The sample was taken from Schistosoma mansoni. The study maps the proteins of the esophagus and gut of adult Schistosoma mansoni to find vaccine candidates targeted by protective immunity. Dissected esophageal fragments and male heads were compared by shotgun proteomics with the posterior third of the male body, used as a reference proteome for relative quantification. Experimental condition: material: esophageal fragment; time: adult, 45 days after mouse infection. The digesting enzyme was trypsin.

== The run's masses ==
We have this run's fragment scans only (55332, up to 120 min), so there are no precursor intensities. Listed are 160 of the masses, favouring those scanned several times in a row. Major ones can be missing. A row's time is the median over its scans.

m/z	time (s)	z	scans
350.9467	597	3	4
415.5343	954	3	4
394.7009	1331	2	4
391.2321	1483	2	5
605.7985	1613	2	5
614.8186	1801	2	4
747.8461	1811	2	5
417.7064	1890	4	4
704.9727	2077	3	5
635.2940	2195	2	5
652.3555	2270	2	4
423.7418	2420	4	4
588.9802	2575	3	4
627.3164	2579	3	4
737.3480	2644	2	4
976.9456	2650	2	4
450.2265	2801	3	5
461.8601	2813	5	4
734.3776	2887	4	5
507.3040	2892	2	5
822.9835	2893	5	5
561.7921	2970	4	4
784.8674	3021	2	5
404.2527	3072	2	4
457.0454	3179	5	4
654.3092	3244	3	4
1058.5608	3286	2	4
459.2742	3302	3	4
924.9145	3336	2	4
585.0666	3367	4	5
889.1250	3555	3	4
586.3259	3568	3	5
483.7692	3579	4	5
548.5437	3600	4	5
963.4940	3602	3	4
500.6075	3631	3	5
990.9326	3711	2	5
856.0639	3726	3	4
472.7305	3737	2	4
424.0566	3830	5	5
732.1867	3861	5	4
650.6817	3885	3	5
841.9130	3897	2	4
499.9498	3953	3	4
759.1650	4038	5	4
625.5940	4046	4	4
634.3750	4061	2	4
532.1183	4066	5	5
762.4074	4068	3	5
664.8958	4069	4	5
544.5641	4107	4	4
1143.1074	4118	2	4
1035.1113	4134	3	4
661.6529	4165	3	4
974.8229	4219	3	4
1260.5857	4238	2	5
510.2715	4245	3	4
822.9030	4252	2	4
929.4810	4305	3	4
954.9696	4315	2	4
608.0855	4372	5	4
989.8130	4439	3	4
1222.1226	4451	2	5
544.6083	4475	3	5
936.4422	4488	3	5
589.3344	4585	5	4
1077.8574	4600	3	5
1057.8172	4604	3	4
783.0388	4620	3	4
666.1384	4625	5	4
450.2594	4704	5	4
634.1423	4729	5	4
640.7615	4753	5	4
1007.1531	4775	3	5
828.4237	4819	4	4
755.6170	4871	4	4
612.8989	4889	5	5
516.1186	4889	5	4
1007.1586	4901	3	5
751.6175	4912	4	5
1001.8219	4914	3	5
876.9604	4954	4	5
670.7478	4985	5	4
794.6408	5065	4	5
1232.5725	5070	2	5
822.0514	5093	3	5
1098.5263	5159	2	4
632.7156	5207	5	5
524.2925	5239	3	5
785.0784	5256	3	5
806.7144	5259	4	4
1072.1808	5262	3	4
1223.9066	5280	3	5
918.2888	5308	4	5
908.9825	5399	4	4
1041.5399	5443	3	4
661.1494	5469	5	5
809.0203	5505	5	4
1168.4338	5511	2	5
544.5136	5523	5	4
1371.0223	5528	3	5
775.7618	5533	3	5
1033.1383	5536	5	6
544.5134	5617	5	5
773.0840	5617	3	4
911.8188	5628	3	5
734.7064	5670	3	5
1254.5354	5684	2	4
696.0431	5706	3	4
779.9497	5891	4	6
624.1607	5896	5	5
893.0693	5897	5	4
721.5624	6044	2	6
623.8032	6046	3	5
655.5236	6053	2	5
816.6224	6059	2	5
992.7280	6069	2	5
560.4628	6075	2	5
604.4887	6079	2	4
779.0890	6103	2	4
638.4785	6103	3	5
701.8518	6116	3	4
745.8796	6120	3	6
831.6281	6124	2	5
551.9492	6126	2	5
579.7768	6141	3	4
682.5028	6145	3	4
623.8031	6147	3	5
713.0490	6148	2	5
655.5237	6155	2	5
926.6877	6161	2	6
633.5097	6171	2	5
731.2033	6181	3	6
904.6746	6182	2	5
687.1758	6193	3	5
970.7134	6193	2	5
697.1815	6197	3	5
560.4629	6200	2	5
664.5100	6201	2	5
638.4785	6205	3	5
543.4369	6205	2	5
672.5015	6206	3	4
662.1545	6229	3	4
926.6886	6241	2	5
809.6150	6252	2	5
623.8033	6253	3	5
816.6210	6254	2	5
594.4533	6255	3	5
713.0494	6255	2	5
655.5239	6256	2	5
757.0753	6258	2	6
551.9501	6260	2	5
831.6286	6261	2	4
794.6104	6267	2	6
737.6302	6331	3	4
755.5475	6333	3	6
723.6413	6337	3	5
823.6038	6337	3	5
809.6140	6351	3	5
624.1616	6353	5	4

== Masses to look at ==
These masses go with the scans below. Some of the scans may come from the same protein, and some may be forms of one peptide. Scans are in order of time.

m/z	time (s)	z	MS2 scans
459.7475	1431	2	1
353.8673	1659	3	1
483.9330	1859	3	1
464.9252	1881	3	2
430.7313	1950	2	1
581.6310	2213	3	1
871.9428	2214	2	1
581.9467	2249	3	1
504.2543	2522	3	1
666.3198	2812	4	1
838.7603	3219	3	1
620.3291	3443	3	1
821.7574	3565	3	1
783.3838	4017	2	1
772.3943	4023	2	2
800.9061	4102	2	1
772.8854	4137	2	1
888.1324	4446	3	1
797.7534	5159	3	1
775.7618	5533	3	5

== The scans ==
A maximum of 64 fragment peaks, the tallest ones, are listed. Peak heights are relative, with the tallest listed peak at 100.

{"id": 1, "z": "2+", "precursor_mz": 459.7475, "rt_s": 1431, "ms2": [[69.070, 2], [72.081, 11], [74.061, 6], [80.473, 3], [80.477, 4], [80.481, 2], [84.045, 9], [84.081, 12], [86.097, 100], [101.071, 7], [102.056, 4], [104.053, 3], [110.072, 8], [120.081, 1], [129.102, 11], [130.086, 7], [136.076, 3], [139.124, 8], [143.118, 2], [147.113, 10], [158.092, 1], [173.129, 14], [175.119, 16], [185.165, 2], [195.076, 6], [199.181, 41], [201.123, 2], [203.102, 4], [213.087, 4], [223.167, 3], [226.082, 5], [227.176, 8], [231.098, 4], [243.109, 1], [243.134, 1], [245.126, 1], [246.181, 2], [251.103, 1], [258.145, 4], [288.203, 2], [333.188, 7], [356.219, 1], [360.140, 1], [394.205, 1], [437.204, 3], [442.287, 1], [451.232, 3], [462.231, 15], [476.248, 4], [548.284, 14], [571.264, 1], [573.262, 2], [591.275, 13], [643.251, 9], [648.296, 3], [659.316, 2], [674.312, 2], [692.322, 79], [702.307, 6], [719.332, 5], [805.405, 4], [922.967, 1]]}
Assignments:
y1+: 175.119
y3+: 333.188
y4+: 462.231
y5+: 591.275
y6+: 692.322
y7+: 805.405
b2+: 227.176
y1-NH3+: 158.092
y2-NH3+: 245.126
y5-H2O+: 573.262
y6-H2O+: 674.312
y7-H2O++: 394.205
a2+: 199.181
p-NH3++: 451.232
internal-TE-CO: 203.102
internal-TE-H2O: 213.087
internal-TE: 231.098
internal-TEE: 360.140
Imm-T: 74.061
Imm-E-H2O: 84.045
Imm-L/I: 86.097
Imm-E: 102.056
Shortlist:
- LITEEASR (99%)

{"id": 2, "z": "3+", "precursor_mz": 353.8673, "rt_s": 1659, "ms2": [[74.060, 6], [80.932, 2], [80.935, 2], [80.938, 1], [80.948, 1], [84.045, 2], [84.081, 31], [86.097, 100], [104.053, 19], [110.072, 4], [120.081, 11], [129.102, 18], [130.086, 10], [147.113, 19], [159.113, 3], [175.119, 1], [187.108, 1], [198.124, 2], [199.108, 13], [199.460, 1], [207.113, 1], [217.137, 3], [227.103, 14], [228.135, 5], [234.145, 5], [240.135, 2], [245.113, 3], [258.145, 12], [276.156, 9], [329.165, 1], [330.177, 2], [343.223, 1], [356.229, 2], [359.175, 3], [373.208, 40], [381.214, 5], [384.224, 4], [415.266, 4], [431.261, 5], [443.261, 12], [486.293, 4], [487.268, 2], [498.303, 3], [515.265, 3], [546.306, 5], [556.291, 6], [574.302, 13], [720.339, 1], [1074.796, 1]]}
Assignments:
y1+: 147.113
y1++: 74.060
y2+: 276.156
y3+: 373.208
y3++: 187.108
y4+: 486.293
b4+: 330.177
b5+: 443.261
b6+: 574.302
y1-H2O+: 129.102
y1-NH3+: 130.086
y2-H2O+: 258.145
b2-H2O+: 198.124
b2-NH3+: 199.108
b6-H2O+: 556.291
a5+: 415.266
a6+: 546.306
internal-PE: 227.103
internal-GGI: 228.135
internal-KGGI: 356.229
internal-GGIM: 359.175
Imm-E-H2O: 84.045
Imm-K-NH3: 84.081
Imm-L/I: 86.097
Imm-M: 104.053
Shortlist:
- SKGGIMIPEK (99%)

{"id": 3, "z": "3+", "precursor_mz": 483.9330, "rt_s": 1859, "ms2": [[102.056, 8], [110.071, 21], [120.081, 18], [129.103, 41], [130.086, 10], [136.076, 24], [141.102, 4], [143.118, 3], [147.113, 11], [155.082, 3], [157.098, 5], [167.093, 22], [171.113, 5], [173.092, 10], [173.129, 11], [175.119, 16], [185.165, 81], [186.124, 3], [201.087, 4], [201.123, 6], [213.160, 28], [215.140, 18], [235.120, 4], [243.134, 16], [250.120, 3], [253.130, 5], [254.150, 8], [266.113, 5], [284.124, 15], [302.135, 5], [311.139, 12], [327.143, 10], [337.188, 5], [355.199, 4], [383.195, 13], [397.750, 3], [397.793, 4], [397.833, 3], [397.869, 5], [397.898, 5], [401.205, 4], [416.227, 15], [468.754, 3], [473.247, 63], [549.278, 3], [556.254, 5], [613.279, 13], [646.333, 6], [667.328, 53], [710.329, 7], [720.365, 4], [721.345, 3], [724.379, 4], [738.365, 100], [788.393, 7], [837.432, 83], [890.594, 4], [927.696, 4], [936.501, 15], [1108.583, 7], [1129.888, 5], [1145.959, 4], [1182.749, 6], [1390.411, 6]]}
Assignments:
y1+: 175.119
y4+: 416.227
y5+: 473.247
y6+: 667.328
y7+: 738.365
y8+: 837.432
y9+: 936.501
y9++: 468.754
y11+: 1108.583
b2+: 213.160
y7-NH3+: 721.345
a2+: 185.165
internal-VA-CO: 143.118
internal-GP: 155.082
internal-VA: 171.113
internal-AT: 173.092
internal-TV-CO: 173.129
internal-EA: 201.087
internal-TV: 201.123
internal-LE-CO: 215.140
internal-LE: 243.134
internal-EAT-H2O: 284.124
internal-EAT: 302.135
internal-EATV: 401.205
Imm-E: 102.056
Imm-H: 110.071
Shortlist:
- VLEATVVAH(cam)GPGSR (90%)

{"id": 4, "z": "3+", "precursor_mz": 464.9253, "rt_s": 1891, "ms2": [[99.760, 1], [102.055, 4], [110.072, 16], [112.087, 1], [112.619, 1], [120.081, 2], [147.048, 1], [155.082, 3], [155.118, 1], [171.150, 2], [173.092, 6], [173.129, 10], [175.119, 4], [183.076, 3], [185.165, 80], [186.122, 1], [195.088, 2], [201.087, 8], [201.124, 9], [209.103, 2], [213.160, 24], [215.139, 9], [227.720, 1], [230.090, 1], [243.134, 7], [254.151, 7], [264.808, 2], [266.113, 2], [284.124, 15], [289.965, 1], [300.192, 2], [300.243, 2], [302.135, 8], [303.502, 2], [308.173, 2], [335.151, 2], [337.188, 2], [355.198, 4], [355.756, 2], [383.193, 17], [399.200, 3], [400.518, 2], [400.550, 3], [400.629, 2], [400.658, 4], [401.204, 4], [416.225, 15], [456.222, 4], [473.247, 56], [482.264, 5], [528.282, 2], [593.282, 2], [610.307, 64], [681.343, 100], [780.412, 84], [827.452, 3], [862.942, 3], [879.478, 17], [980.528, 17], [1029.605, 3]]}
Compared with scan 3, the neutral mass is about 57.02 Da lighter. The peaks in common include scan 3's b2+, y1+, y4+ and y5+. Shifted by that mass: scan 3's y6+ to 610.307, y7+ to 681.343, y8+ to 780.412, y9+ to 879.478.
Assignments:
y1+: 175.119
y4+: 416.225
y5+: 473.247
y6+: 610.307
y7+: 681.343
y8+: 780.412
y9+: 879.478
y10+: 980.528
b2+: 213.160
y4-NH3+: 399.200
y5-NH3+: 456.222
y6-NH3+: 593.282
a2+: 185.165
internal-GP: 155.082
internal-AT: 173.092
internal-TV-CO: 173.129
internal-EA-H2O: 183.076
internal-HG: 195.088
internal-EA: 201.087
internal-TV: 201.124
internal-AH: 209.103
internal-LE-CO: 215.139
internal-LE: 243.134
internal-EAT-H2O: 284.124
internal-TVV: 300.192
internal-EAT: 302.135
internal-VAH: 308.173
internal-EATV: 401.204
Imm-E: 102.055
Imm-H: 110.072
Imm-R-NH3: 112.087
Shortlist:
- VLEATVVAHGPGSR (99%)

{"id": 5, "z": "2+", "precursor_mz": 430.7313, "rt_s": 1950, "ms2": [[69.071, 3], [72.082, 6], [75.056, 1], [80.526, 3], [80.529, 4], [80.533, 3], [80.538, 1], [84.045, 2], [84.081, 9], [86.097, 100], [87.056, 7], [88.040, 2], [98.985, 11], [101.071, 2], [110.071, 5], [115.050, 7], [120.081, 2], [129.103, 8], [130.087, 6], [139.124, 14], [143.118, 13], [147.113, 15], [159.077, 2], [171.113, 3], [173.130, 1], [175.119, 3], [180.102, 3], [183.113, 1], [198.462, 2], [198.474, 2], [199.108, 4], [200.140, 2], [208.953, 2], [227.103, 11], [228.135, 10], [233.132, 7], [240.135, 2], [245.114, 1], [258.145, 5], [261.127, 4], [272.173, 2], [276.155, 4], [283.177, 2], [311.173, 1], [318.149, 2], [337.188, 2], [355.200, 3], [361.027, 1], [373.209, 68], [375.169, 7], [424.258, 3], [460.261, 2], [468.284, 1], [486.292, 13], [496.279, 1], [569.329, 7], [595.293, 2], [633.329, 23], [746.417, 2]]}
Relative to scan 2, the neutral mass is about 199.13 Da lighter. Recurring here: scan 2's y1+, y2+, y3+ and y4+. Shifted by that mass: that scan's b6+ to 375.169 (b4+ here).
Assignments:
y1+: 147.113
y2+: 276.155
y3+: 373.209
y4+: 486.292
y5+: 633.329
y6+: 746.417
b2+: 115.050
b3+: 228.135
b4+: 375.169
y1-H2O+: 129.103
y1-NH3+: 130.087
y2-H2O+: 258.145
y3-H2O+: 355.200
y4-H2O+: 468.284
y5-CH4SO+: 569.329
b4-CH4SO+: 311.173
b5-CH4SO+: 424.258
a2+: 87.056
a3+: 200.140
internal-GI-CO: 143.118
internal-GI: 171.113
internal-PE-CO: 199.108
internal-PE: 227.103
internal-IM(ox)-CO: 233.132
internal-IM(ox): 261.127
internal-GIM(ox): 318.149
Imm-E-H2O: 84.045
Imm-K-NH3: 84.081
Imm-L/I: 86.097
Shortlist:
- GGIM(ox)IPEK (99%)

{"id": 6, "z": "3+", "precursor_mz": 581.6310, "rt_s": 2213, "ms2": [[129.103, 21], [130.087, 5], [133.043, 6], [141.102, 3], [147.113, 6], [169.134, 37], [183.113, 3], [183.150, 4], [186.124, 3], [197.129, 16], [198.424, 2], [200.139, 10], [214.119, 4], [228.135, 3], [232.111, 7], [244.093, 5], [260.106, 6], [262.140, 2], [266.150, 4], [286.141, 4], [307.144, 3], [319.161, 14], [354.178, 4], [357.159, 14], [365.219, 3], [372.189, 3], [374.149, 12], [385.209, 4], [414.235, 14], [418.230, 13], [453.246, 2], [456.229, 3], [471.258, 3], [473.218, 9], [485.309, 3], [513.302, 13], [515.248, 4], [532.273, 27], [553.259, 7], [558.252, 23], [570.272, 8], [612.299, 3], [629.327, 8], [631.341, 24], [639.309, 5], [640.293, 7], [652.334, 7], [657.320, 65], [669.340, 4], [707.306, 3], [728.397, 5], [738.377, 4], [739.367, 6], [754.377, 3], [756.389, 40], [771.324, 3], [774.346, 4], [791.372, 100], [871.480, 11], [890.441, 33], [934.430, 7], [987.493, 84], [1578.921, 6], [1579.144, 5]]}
Assignments:
y1+: 147.113
y2+: 262.140
y3+: 319.161
y4+: 418.230
y5+: 532.273
y6+: 631.341
y7+: 791.372
y8+: 890.441
y9+: 987.493
b2+: 244.093
b3+: 372.189
b5+: 558.252
b6+: 657.320
b7+: 756.389
y1-H2O+: 129.103
y1-NH3+: 130.087
y5-NH3+: 515.248
y7-NH3+: 774.346
b3-H2O+: 354.178
b6-H2O+: 639.309
b6-NH3+: 640.293
b7-H2O+: 738.377
b7-NH3+: 739.367
a6+: 629.327
a7+: 728.397
internal-VP-CO: 169.134
internal-KG: 186.124
internal-VP: 197.129
internal-VN: 214.119
internal-VC(cam)-CO: 232.111
internal-VC(cam): 260.106
internal-GEV: 286.141
internal-PVC(cam): 357.159
internal-C(cam)VN: 374.149
internal-GEVV: 385.209
internal-KGEV: 414.235
internal-VPVC(cam): 456.229
internal-VC(cam)VN: 473.218
internal-PVC(cam)VN: 570.272
internal-PVC(cam)VNV: 669.340
Imm-C(cam): 133.043
Shortlist:
- NEKGEVVPVC(cam)VNVGDK (99%)

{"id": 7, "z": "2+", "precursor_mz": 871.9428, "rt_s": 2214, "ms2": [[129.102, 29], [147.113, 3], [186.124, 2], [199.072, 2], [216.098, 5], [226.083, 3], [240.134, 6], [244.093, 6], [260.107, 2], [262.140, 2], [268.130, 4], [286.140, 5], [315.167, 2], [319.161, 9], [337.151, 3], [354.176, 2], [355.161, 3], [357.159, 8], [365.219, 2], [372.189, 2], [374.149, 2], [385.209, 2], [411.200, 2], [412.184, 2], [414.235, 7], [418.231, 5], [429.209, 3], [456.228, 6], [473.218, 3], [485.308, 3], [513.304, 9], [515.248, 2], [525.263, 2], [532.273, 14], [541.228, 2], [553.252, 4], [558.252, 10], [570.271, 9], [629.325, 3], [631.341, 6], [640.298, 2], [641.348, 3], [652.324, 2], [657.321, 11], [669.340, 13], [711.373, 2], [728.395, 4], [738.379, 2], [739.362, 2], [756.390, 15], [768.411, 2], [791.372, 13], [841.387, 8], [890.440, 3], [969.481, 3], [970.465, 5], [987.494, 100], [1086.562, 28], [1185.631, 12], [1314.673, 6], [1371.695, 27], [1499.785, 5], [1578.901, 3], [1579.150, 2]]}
The same neutral mass as scan 6, in a different charge state and at about the same time. The peaks in common include scan 6's y2+, y3+, y4+, y5+, y6+, y7+, y8+ and y9+.
Assignments:
y1+: 147.113
y2+: 262.140
y3+: 319.161
y4+: 418.231
y5+: 532.273
y6+: 631.341
y7+: 791.372
y8+: 890.440
y9+: 987.494
y10+: 1086.562
y11+: 1185.631
y12+: 1314.673
y13+: 1371.695
y14+: 1499.785
b2+: 244.093
b3+: 372.189
b4+: 429.209
b5+: 558.252
b6+: 657.321
b7+: 756.390
y1-H2O+: 129.102
y5-NH3+: 515.248
y9-H2O+: 969.481
y9-NH3+: 970.465
b2-H2O+: 226.083
b3-H2O+: 354.176
b3-NH3+: 355.161
b4-H2O+: 411.200
b4-NH3+: 412.184
b5-NH3+: 541.228
b6-NH3+: 640.298
b7-H2O+: 738.379
b7-NH3+: 739.362
a2+: 216.098
a6+: 629.325
a7+: 728.395
internal-KG: 186.124
internal-VC(cam): 260.107
internal-GEV-H2O: 268.130
internal-GEV: 286.140
internal-EKG: 315.167
internal-PVC(cam): 357.159
internal-C(cam)VN: 374.149
internal-GEVV: 385.209
internal-KGEV: 414.235
internal-VPVC(cam): 456.228
internal-VC(cam)VN: 473.218
internal-PVC(cam)VN: 570.271
internal-PVC(cam)VNV: 669.340
Shortlist:
- NEKGEVVPVC(cam)VNVGDK (99%)

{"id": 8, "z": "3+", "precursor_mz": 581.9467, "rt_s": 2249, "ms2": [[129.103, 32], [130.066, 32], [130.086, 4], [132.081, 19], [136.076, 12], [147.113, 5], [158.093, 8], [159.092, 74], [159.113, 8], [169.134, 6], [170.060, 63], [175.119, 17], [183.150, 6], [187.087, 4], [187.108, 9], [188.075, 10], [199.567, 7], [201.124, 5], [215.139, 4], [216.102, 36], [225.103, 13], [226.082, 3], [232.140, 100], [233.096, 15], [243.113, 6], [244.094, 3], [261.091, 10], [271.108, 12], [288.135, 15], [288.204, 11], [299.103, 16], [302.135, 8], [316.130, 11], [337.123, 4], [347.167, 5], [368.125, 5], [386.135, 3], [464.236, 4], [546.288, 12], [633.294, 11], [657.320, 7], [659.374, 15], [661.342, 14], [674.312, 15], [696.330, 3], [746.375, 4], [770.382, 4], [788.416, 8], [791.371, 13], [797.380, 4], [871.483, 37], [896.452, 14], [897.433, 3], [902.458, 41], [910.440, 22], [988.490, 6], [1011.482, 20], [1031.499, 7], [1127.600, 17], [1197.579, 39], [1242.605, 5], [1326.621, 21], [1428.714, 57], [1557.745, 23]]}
Assignments:
y1+: 175.119
y2+: 232.140
y3+: 347.167
y6+: 674.312
y8++: 464.236
y11+: 1242.605
y13+: 1428.714
y14+: 1557.745
b2+: 316.130
y1-NH3+: 158.093
y8-NH3+: 910.440
y9-NH3+: 1011.482
y14-H2O++: 770.382
a2+: 288.135
internal-SVD: 302.135
internal-PRPTED: 696.330
Imm-W: 159.092
Shortlist:
- WESVDVTPRPTEDGR (99%)

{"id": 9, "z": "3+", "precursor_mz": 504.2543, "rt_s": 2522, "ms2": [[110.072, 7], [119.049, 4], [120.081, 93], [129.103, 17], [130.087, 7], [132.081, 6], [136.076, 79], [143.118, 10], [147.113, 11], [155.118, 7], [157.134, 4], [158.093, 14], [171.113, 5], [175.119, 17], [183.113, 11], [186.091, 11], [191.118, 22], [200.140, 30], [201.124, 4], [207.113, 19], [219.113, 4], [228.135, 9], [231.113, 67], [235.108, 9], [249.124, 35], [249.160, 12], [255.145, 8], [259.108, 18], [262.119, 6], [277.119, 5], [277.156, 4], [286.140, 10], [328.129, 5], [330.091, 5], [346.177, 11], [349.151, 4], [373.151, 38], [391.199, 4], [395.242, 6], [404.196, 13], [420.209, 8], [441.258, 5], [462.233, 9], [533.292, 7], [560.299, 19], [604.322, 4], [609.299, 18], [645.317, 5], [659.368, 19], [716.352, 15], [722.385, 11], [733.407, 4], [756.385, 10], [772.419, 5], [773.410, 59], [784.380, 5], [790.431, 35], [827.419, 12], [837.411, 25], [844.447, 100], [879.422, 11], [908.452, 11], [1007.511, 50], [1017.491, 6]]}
Assignments:
y1+: 147.113
y3+: 404.196
y4+: 560.299
y5+: 659.368
y6+: 773.410
y7+: 844.447
y8+: 1007.511
b2+: 277.119
y1-H2O+: 129.103
y1-NH3+: 130.087
y6-NH3+: 756.385
y7-NH3+: 827.419
b2-H2O+: 259.108
b3-H2O+: 373.151
a2+: 249.124
internal-NL-CO: 200.140
internal-YA-CO: 207.113
internal-NL: 228.135
internal-YA: 235.108
internal-LY-CO: 249.160
internal-FN: 262.119
internal-LY: 277.156
internal-YAN: 349.151
internal-NLY: 391.199
internal-ANVR: 441.258
internal-NLYA: 462.233
Imm-F: 120.081
Imm-Y: 136.076
Shortlist:
- EFNLYANVRPC(cam)K (99%)

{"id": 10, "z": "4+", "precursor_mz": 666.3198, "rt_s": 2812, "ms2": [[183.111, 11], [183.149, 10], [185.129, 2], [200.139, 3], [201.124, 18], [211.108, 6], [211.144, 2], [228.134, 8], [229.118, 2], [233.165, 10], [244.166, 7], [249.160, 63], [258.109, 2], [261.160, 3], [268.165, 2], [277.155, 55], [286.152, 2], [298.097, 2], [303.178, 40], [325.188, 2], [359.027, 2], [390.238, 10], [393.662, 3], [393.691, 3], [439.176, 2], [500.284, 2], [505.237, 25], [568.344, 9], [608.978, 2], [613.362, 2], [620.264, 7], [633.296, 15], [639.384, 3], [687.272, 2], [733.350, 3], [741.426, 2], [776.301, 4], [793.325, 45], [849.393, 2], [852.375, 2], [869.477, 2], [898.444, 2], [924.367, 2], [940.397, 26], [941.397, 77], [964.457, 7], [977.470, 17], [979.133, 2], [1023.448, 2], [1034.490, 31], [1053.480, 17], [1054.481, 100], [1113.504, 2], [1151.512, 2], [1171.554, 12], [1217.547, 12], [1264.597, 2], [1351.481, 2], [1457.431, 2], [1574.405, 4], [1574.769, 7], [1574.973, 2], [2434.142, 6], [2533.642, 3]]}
Assignments:
y4+: 505.237
y5+: 620.264
y6+: 733.350
y8+: 977.470
y9+: 1034.490
y10+: 1171.554
y16++: 964.457
b2+: 228.134
b3+: 325.188
b2-NH3+: 211.108
a2+: 200.139
Shortlist:
- INPIC(cam)HVC(cam)QQQIHGPFIDTNDR (90%)

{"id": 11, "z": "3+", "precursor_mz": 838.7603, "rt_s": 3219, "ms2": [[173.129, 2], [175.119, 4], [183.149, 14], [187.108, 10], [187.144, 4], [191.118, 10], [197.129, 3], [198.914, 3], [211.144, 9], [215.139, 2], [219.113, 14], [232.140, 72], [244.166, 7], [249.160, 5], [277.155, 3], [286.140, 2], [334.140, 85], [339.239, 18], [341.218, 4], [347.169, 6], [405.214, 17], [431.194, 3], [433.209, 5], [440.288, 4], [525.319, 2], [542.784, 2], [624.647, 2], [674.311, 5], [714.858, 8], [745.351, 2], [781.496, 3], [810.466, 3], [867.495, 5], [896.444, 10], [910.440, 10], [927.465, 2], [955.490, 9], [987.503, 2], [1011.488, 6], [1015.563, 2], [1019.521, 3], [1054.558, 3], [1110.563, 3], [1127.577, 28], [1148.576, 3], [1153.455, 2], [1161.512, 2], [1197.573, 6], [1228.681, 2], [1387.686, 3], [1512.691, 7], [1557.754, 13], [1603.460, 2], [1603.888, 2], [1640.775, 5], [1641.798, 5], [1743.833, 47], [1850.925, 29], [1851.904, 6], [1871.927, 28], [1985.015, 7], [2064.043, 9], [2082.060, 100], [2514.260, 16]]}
Compared with scan 8, this peptide measures about 770.44 Da heavier. Recurring here: that scan's y1+, y2+, y3+, y6+ and y14+.
Assignments:
y1+: 175.119
y2+: 232.140
y3+: 347.169
y6+: 674.311
y8+: 927.465
y10+: 1127.577
y13++: 714.858
y14+: 1557.754
y15+: 1743.833
y16+: 1871.927
y17+: 1985.015
y18+: 2082.060
y20++: 1148.576
b2+: 219.113
b3+: 334.140
b4+: 433.209
b12+: 1387.686
y8-NH3+: 910.440
y9-NH3+: 1011.488
y10-NH3+: 1110.563
y18-H2O+: 2064.043
a2+: 191.118
a4+: 405.214
p+: 2514.260
internal-PI-CO: 183.149
internal-SV: 187.108
internal-VP: 197.129
internal-PI: 211.144
internal-ADV: 286.140
internal-PIK: 339.239
internal-PIKW: 525.319
Shortlist:
- FADVPIKWESVDVTPRPTEDGR (99%)

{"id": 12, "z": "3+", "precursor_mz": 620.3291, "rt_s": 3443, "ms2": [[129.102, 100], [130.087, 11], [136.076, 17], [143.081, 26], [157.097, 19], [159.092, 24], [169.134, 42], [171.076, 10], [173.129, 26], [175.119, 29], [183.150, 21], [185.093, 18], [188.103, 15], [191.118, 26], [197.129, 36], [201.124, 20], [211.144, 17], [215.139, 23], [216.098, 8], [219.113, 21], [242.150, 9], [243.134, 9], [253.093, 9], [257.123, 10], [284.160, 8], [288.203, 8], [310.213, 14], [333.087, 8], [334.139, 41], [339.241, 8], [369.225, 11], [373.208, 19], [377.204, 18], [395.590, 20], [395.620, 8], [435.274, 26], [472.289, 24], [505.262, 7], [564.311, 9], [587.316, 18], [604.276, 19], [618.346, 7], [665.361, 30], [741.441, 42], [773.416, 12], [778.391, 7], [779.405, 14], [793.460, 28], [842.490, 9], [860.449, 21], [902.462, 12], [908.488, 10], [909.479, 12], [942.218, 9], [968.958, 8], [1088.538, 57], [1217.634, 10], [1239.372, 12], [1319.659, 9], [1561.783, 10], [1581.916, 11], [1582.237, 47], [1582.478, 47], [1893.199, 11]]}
Against scan 11, the neutral mass is about 655.29 Da lighter. Recurring here: that scan's b2+, b3+ and y1+. Moved by the same mass: that scan's y10+ to 472.289 (y4+ here), y14+ to 902.462 (y8+ here), y15+ to 1088.538 (y9+ here).
Assignments:
y1+: 175.119
y4+: 472.289
y5+: 587.316
y7+: 773.416
y8+: 902.462
y9+: 1088.538
y11++: 665.361
b2+: 219.113
b3+: 334.139
a2+: 191.118
internal-VPI: 310.213
internal-PIK: 339.241
Imm-W: 159.092
Shortlist:
- FADVPIKWESVDVTPR (99%)

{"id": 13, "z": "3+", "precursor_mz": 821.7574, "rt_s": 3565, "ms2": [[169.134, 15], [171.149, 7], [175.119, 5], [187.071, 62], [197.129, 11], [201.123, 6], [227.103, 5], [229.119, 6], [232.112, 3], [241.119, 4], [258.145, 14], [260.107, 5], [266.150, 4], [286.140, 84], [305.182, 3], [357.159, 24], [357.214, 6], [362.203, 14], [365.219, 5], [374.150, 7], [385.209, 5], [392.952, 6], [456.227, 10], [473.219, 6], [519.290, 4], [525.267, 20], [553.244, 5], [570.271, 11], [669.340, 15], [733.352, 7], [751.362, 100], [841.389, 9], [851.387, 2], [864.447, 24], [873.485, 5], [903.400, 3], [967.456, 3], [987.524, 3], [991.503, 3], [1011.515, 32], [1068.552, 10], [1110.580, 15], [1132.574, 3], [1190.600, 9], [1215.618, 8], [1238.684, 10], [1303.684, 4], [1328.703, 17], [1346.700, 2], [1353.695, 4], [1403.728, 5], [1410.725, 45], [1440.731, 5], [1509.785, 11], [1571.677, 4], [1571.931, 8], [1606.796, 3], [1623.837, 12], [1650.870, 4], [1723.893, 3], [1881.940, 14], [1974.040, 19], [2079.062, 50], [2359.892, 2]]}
Assignments:
y3+: 305.182
y4+: 362.203
y5+: 525.267
y7+: 751.362
y8+: 864.447
y9+: 1011.515
y11+: 1238.684
y13+: 1410.725
y14+: 1509.785
y15+: 1623.837
y18++: 991.503
y19+: 2079.062
b2+: 187.071
b3+: 286.140
b4+: 385.209
b13+: 1353.695
y7-H2O+: 733.352
a3+: 258.145
a4+: 357.214
internal-VP-CO: 169.134
internal-VP: 197.129
internal-EV-CO: 201.123
internal-PE: 227.103
internal-EV: 229.119
internal-VC(cam)-CO: 232.112
internal-VC(cam): 260.107
internal-PVC(cam): 357.159
internal-C(cam)VN: 374.150
internal-VPVC(cam): 456.227
internal-VC(cam)VN: 473.219
internal-PVC(cam)VN: 570.271
internal-PVC(cam)VNV: 669.340
Shortlist:
- GEVVPVC(cam)VNVGDKVFLPEYGGTK (99%)

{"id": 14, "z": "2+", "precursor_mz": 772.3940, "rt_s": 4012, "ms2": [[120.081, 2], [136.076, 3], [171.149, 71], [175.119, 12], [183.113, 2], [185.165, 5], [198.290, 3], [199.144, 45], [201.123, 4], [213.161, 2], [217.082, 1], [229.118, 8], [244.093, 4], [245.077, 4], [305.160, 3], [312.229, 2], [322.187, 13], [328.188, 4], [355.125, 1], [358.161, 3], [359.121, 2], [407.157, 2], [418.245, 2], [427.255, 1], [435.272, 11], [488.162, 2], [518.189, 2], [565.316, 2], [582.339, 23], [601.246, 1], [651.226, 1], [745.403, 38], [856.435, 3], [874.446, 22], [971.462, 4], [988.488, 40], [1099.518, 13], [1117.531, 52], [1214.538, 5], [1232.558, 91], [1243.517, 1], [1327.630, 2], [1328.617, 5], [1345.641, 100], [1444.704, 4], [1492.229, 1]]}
Assignments:
y1+: 175.119
y2+: 322.187
y3+: 435.272
y4+: 582.339
y5+: 745.403
y6+: 874.446
y7+: 988.488
y8+: 1117.531
y9+: 1232.558
y10+: 1345.641
y11+: 1444.704
b2+: 199.144
b3+: 312.229
b4+: 427.255
y2-NH3+: 305.160
y3-NH3+: 418.245
y4-NH3+: 565.316
y6-H2O+: 856.435
y7-NH3+: 971.462
y8-H2O+: 1099.518
y9-H2O+: 1214.538
y10-H2O+: 1327.630
y10-NH3+: 1328.617
a2+: 171.149
internal-VL-CO: 185.165
internal-LD-CO: 201.123
internal-VL: 213.161
internal-DE-CO: 217.082
internal-LD: 229.118
internal-EN: 244.093
internal-DE: 245.077
internal-VLD: 328.188
internal-LDE: 358.161
internal-DEN: 359.121
internal-NEY: 407.157
internal-DENE: 488.162
Imm-F: 120.081
Imm-Y: 136.076
Shortlist:
- VVLDENEYFLFR (99%)

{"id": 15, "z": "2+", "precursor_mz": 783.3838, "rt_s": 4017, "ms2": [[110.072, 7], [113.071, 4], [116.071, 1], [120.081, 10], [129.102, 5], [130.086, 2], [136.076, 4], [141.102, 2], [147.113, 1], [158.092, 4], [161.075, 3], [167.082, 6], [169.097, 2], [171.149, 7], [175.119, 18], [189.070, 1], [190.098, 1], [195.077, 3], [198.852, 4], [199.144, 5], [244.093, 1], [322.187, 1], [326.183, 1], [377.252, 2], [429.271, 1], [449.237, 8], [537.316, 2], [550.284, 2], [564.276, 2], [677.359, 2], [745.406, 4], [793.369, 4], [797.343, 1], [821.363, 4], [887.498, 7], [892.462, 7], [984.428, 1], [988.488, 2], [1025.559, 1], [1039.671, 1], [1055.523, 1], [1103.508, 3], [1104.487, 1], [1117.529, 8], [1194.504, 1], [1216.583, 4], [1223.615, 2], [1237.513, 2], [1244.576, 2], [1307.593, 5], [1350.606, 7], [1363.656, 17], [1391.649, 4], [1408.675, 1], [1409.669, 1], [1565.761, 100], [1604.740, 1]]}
Relative to scan 14, the neutral mass is about 21.98 Da heavier. The peaks in common include scan 14's b2+, y1+, y2+, y5+, y7+ and y8+. Moved by the same mass: that scan's b4+ to 449.237.
Assignments:
y1+: 175.119
y2+: 322.187
y5+: 745.406
y7+: 988.488
y8+: 1117.529
b2+: 199.144
b4+: 449.237
b7+: 821.363
b8+: 984.428
b10+: 1244.576
b11+: 1391.649
y1-NH3+: 158.092
y9-NH3+: 1237.513
y10-NH3+: 1350.606
a2+: 171.149
a7+: 793.369
a10+: 1216.583
a11+: 1363.656
p+: 1565.761
Imm-F: 120.081
Imm-Y: 136.076
Shortlist:
- VVLDENEYFLFR and a sodium ion in place of a proton (+21.982 Da), position not fixed by the fragments (90%)

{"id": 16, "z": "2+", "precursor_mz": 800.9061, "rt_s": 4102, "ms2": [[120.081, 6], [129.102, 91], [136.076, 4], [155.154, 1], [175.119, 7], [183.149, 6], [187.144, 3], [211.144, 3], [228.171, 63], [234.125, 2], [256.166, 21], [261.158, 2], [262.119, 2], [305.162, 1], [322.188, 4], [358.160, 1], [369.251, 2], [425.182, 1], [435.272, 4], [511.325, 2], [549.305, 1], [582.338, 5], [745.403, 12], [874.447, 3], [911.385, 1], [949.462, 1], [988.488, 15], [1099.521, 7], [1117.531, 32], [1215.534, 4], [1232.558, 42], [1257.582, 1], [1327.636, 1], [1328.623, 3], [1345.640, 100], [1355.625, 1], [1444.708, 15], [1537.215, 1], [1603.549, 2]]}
Compared with scan 14, the neutral mass is about 57.02 Da heavier. The peaks in common include scan 14's y4+, y5+, y6+, y7+, y8+, y9+, y10+ and y11+. Shifted by that mass: scan 14's b2+ to 256.166, b3+ to 369.251.
Assignments:
y1+: 175.119
y2+: 322.188
y3+: 435.272
y4+: 582.338
y5+: 745.403
y6+: 874.447
y7+: 988.488
y8+: 1117.531
y9+: 1232.558
y10+: 1345.640
y11+: 1444.708
b2+: 256.166
b3+: 369.251
y2-NH3+: 305.162
y8-H2O+: 1099.521
y9-NH3+: 1215.534
y10-H2O+: 1327.636
y10-NH3+: 1328.623
a1+: 129.102
a2+: 228.171
internal-FL: 261.158
internal-LDE: 358.160
Imm-F: 120.081
Imm-Y: 136.076
Shortlist:
- (cam)-VVLDENEYFLFR (80%)

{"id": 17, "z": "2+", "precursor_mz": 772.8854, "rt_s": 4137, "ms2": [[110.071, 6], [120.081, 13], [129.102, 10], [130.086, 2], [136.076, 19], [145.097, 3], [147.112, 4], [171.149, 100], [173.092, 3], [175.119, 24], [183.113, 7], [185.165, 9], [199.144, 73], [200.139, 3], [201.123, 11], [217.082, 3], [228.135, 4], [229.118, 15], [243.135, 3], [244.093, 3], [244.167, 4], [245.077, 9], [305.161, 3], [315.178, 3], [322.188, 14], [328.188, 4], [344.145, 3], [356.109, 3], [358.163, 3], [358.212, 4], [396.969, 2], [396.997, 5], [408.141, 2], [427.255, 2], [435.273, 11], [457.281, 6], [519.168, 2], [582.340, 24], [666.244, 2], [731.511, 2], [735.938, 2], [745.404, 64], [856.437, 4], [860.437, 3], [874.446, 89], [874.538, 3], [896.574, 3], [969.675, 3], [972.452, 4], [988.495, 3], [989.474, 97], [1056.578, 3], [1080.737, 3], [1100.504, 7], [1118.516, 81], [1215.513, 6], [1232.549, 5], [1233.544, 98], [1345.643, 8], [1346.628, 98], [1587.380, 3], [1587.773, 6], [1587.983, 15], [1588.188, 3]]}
Relative to scan 14, the neutral mass is about 0.98 Da heavier. The peaks in common include scan 14's b2+, b4+, y1+, y2+, y3+, y4+, y5+ and y6+. Moved by the same mass: scan 14's y7+ to 989.474, y8+ to 1118.516, y9+ to 1233.544, y10+ to 1346.628.
Assignments:
y1+: 175.119
y2+: 322.188
y3+: 435.273
y4+: 582.340
y5+: 745.404
y6+: 874.446
y7+: 989.474
y8+: 1118.516
y9+: 1233.544
y10+: 1346.628
b2+: 199.144
b4+: 427.255
y2-NH3+: 305.161
y6-H2O+: 856.437
y7-NH3+: 972.452
y8-H2O+: 1100.504
a2+: 171.149
internal-LD-CO: 201.123
internal-DE-CO: 217.082
internal-LD: 229.118
internal-DE: 245.077
internal-VLD: 328.188
internal-LDE: 358.163
internal-N(deam)EY: 408.141
Imm-F: 120.081
Imm-Y: 136.076
Shortlist:
- VVLDEN(deam)EYFLFR (99%)

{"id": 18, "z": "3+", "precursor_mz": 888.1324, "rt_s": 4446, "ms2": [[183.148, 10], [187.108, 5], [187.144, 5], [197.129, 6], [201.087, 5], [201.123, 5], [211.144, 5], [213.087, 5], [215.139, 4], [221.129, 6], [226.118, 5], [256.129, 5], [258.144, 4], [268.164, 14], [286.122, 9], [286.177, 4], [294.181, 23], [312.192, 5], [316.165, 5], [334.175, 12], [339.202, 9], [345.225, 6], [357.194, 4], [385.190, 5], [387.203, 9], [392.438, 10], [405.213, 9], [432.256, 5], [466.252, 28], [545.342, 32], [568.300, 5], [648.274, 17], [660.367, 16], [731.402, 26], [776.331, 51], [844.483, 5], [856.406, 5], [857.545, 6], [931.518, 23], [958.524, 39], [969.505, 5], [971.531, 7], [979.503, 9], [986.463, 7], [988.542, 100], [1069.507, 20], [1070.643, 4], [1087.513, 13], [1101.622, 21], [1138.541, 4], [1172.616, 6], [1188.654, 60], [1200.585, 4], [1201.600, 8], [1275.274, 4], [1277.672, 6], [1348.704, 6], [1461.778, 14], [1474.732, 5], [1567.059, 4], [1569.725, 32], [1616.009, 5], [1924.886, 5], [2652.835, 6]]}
Assignments:
y3+: 345.225
y4+: 432.256
y5+: 545.342
y6+: 660.367
y7+: 731.402
y8+: 844.483
y9+: 931.518
y10+: 988.542
y11+: 1101.622
y12+: 1188.654
y15+: 1461.778
b6+: 648.274
b7+: 776.331
b9+: 986.463
b10+: 1087.513
b11+: 1200.585
y7-H2O++: 357.194
b10-H2O+: 1069.507
internal-PL-CO: 183.148
internal-SV: 187.108
internal-LT-CO: 187.144
internal-LT-H2O: 197.129
internal-IS: 201.123
internal-PL: 211.144
internal-LT: 215.139
internal-QP: 226.118
internal-SLG: 258.144
internal-PLT-H2O: 294.181
internal-PLT: 312.192
internal-QPL: 339.202
Shortlist:
- GGRDFDQPLTISSVSLGSLADISGLR selected as M+1 (99%)

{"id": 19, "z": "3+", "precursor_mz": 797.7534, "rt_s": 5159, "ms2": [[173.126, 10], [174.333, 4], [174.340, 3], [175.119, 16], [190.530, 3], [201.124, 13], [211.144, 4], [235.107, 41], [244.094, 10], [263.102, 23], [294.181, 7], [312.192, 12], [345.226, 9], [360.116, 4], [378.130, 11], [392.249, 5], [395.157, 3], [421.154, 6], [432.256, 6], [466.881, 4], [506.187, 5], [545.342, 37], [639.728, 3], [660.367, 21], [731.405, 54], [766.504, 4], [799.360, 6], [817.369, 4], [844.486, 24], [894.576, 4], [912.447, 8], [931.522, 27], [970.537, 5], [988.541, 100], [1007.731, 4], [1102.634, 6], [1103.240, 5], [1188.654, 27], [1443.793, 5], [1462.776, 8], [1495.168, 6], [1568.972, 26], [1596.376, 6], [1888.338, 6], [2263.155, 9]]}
Assignments:
y1+: 175.119
y3+: 345.226
y4+: 432.256
y5+: 545.342
y6+: 660.367
y7+: 731.405
y8+: 844.486
y9+: 931.522
y10+: 988.541
y12+: 1188.654
b2+: 263.102
b3+: 378.130
b4+: 506.187
b7+: 817.369
y10-H2O+: 970.537
y15-H2O+: 1443.793
b3-H2O+: 360.116
b7-H2O+: 799.360
b8-H2O+: 912.447
a2+: 235.107
internal-IS: 201.124
internal-PL: 211.144
internal-DQ: 244.094
internal-PLT-H2O: 294.181
internal-PLT: 312.192
Shortlist:
- DFDQPLTISSVSLGSLADISGLR (99%)

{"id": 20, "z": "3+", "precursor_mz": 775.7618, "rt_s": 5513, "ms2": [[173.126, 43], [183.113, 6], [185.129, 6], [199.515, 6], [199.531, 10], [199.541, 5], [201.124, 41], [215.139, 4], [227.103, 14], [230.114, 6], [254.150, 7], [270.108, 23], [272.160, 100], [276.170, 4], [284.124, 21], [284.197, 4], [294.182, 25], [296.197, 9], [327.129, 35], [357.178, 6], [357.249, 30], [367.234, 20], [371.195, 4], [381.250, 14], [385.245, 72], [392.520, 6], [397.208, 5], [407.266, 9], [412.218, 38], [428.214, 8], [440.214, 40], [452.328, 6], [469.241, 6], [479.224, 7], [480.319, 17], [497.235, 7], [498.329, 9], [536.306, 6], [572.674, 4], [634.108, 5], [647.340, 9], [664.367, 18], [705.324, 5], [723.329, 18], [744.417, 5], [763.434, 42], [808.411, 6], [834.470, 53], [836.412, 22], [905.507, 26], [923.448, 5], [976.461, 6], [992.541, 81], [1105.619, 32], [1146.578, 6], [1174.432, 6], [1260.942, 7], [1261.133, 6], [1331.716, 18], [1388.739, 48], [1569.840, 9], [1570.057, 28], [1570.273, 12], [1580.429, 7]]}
Assignments:
y2+: 294.182
y3+: 407.266
y4+: 536.306
y5+: 664.367
y6+: 763.434
y7+: 834.470
y8+: 905.507
y9+: 992.541
y10+: 1105.619
y12+: 1331.716
y13+: 1388.739
b2+: 201.124
b3+: 272.160
b4+: 385.245
b5+: 498.329
y2-H2O+: 276.170
y5-NH3+: 647.340
b2-H2O+: 183.113
b3-H2O+: 254.150
b4-H2O+: 367.234
b5-H2O+: 480.319
a2+: 173.126
a4+: 357.249
internal-AL: 185.129
internal-PE: 227.103
internal-SAA: 230.114
internal-PGD: 270.108
internal-GPE: 284.124
internal-VAL: 284.197
internal-PGDG: 327.129
internal-VQE: 357.178
internal-QEI: 371.195
internal-LIPG: 381.250
internal-IGPE: 397.208
internal-AVQE: 428.214
internal-PGDGI: 440.214
internal-PGDGIG: 497.235
Shortlist:
- TVALIPGDGIGPEISAAVQEIFK (99%)

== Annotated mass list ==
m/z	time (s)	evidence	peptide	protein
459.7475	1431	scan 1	LITEEASR	Isocitrate dehydrogenase [NAD] subunit, mitochondrial (A0A3Q0KUU4)
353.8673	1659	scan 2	SKGGIMIPEK	10 kDa heat shock protein, mitochondrial (G4VML2)
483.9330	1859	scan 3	VLEATVVAH(cam)GPGSR	10 kDa heat shock protein, mitochondrial (G4VML2)
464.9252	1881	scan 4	VLEATVVAHGPGSR	10 kDa heat shock protein, mitochondrial (G4VML2)
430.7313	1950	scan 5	GGIM(ox)IPEK	10 kDa heat shock protein, mitochondrial (G4VML2)
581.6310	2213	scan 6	NEKGEVVPVC(cam)VNVGDK	10 kDa heat shock protein, mitochondrial (G4VML2)
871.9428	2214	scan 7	NEKGEVVPVC(cam)VNVGDK	10 kDa heat shock protein, mitochondrial (G4VML2)
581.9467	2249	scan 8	WESVDVTPRPTEDGR	Isocitrate dehydrogenase [NAD] subunit, mitochondrial (A0A3Q0KUU4)
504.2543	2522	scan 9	EFNLYANVRPC(cam)K	Isocitrate dehydrogenase [NAD] subunit, mitochondrial (A0A3Q0KUU4)
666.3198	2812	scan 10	INPIC(cam)HVC(cam)QQQIHGPFIDTNDR	Putative lim domain (A0A3Q0KQT0)
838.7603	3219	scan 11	FADVPIKWESVDVTPRPTEDGR	Isocitrate dehydrogenase [NAD] subunit, mitochondrial (A0A3Q0KUU4)
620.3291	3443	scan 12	FADVPIKWESVDVTPR	Isocitrate dehydrogenase [NAD] subunit, mitochondrial (A0A3Q0KUU4)
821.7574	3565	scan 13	GEVVPVC(cam)VNVGDKVFLPEYGGTK	10 kDa heat shock protein, mitochondrial (G4VML2)
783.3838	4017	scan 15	VVLDENEYFLFR + a sodium ion in place of a proton (+21.982 Da) (site open)	10 kDa heat shock protein, mitochondrial (G4VML2)
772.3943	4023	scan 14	VVLDENEYFLFR	10 kDa heat shock protein, mitochondrial (G4VML2)
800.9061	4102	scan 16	(cam)-VVLDENEYFLFR (uncertain)	10 kDa heat shock protein, mitochondrial (G4VML2), if the peptide is right
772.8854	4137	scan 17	VVLDEN(deam)EYFLFR	10 kDa heat shock protein, mitochondrial (G4VML2)
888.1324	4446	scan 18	GGRDFDQPLTISSVSLGSLADISGLR selected as M+1	Putative lim domain (A0A3Q0KQT0)
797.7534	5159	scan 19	DFDQPLTISSVSLGSLADISGLR	Putative lim domain (A0A3Q0KQT0)
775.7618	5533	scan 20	TVALIPGDGIGPEISAAVQEIFK	Isocitrate dehydrogenase [NAD] subunit, mitochondrial (A0A3Q0KUU4)

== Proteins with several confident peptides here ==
- Scans 1, 8, 9, 11, 12 and 20: 6 peptides of Isocitrate dehydrogenase [NAD] subunit, mitochondrial (A0A3Q0KUU4). These scans cover residues 25-69, 109-120 and 162-169 of its 360 residues.
- Scans 2, 3, 4, 5, 6, 7, 13, 14, 15 and 17: 6 peptides of 10 kDa heat shock protein, mitochondrial (G4VML2). These scans cover residues 27-36 and 41-92 of its 102 residues. Scan 16 may belong here too.
- Scans 10, 18 and 19: 3 peptides of Putative lim domain (A0A3Q0KQT0). These scans cover residues 22-47 and 230-251 of its 412 residues.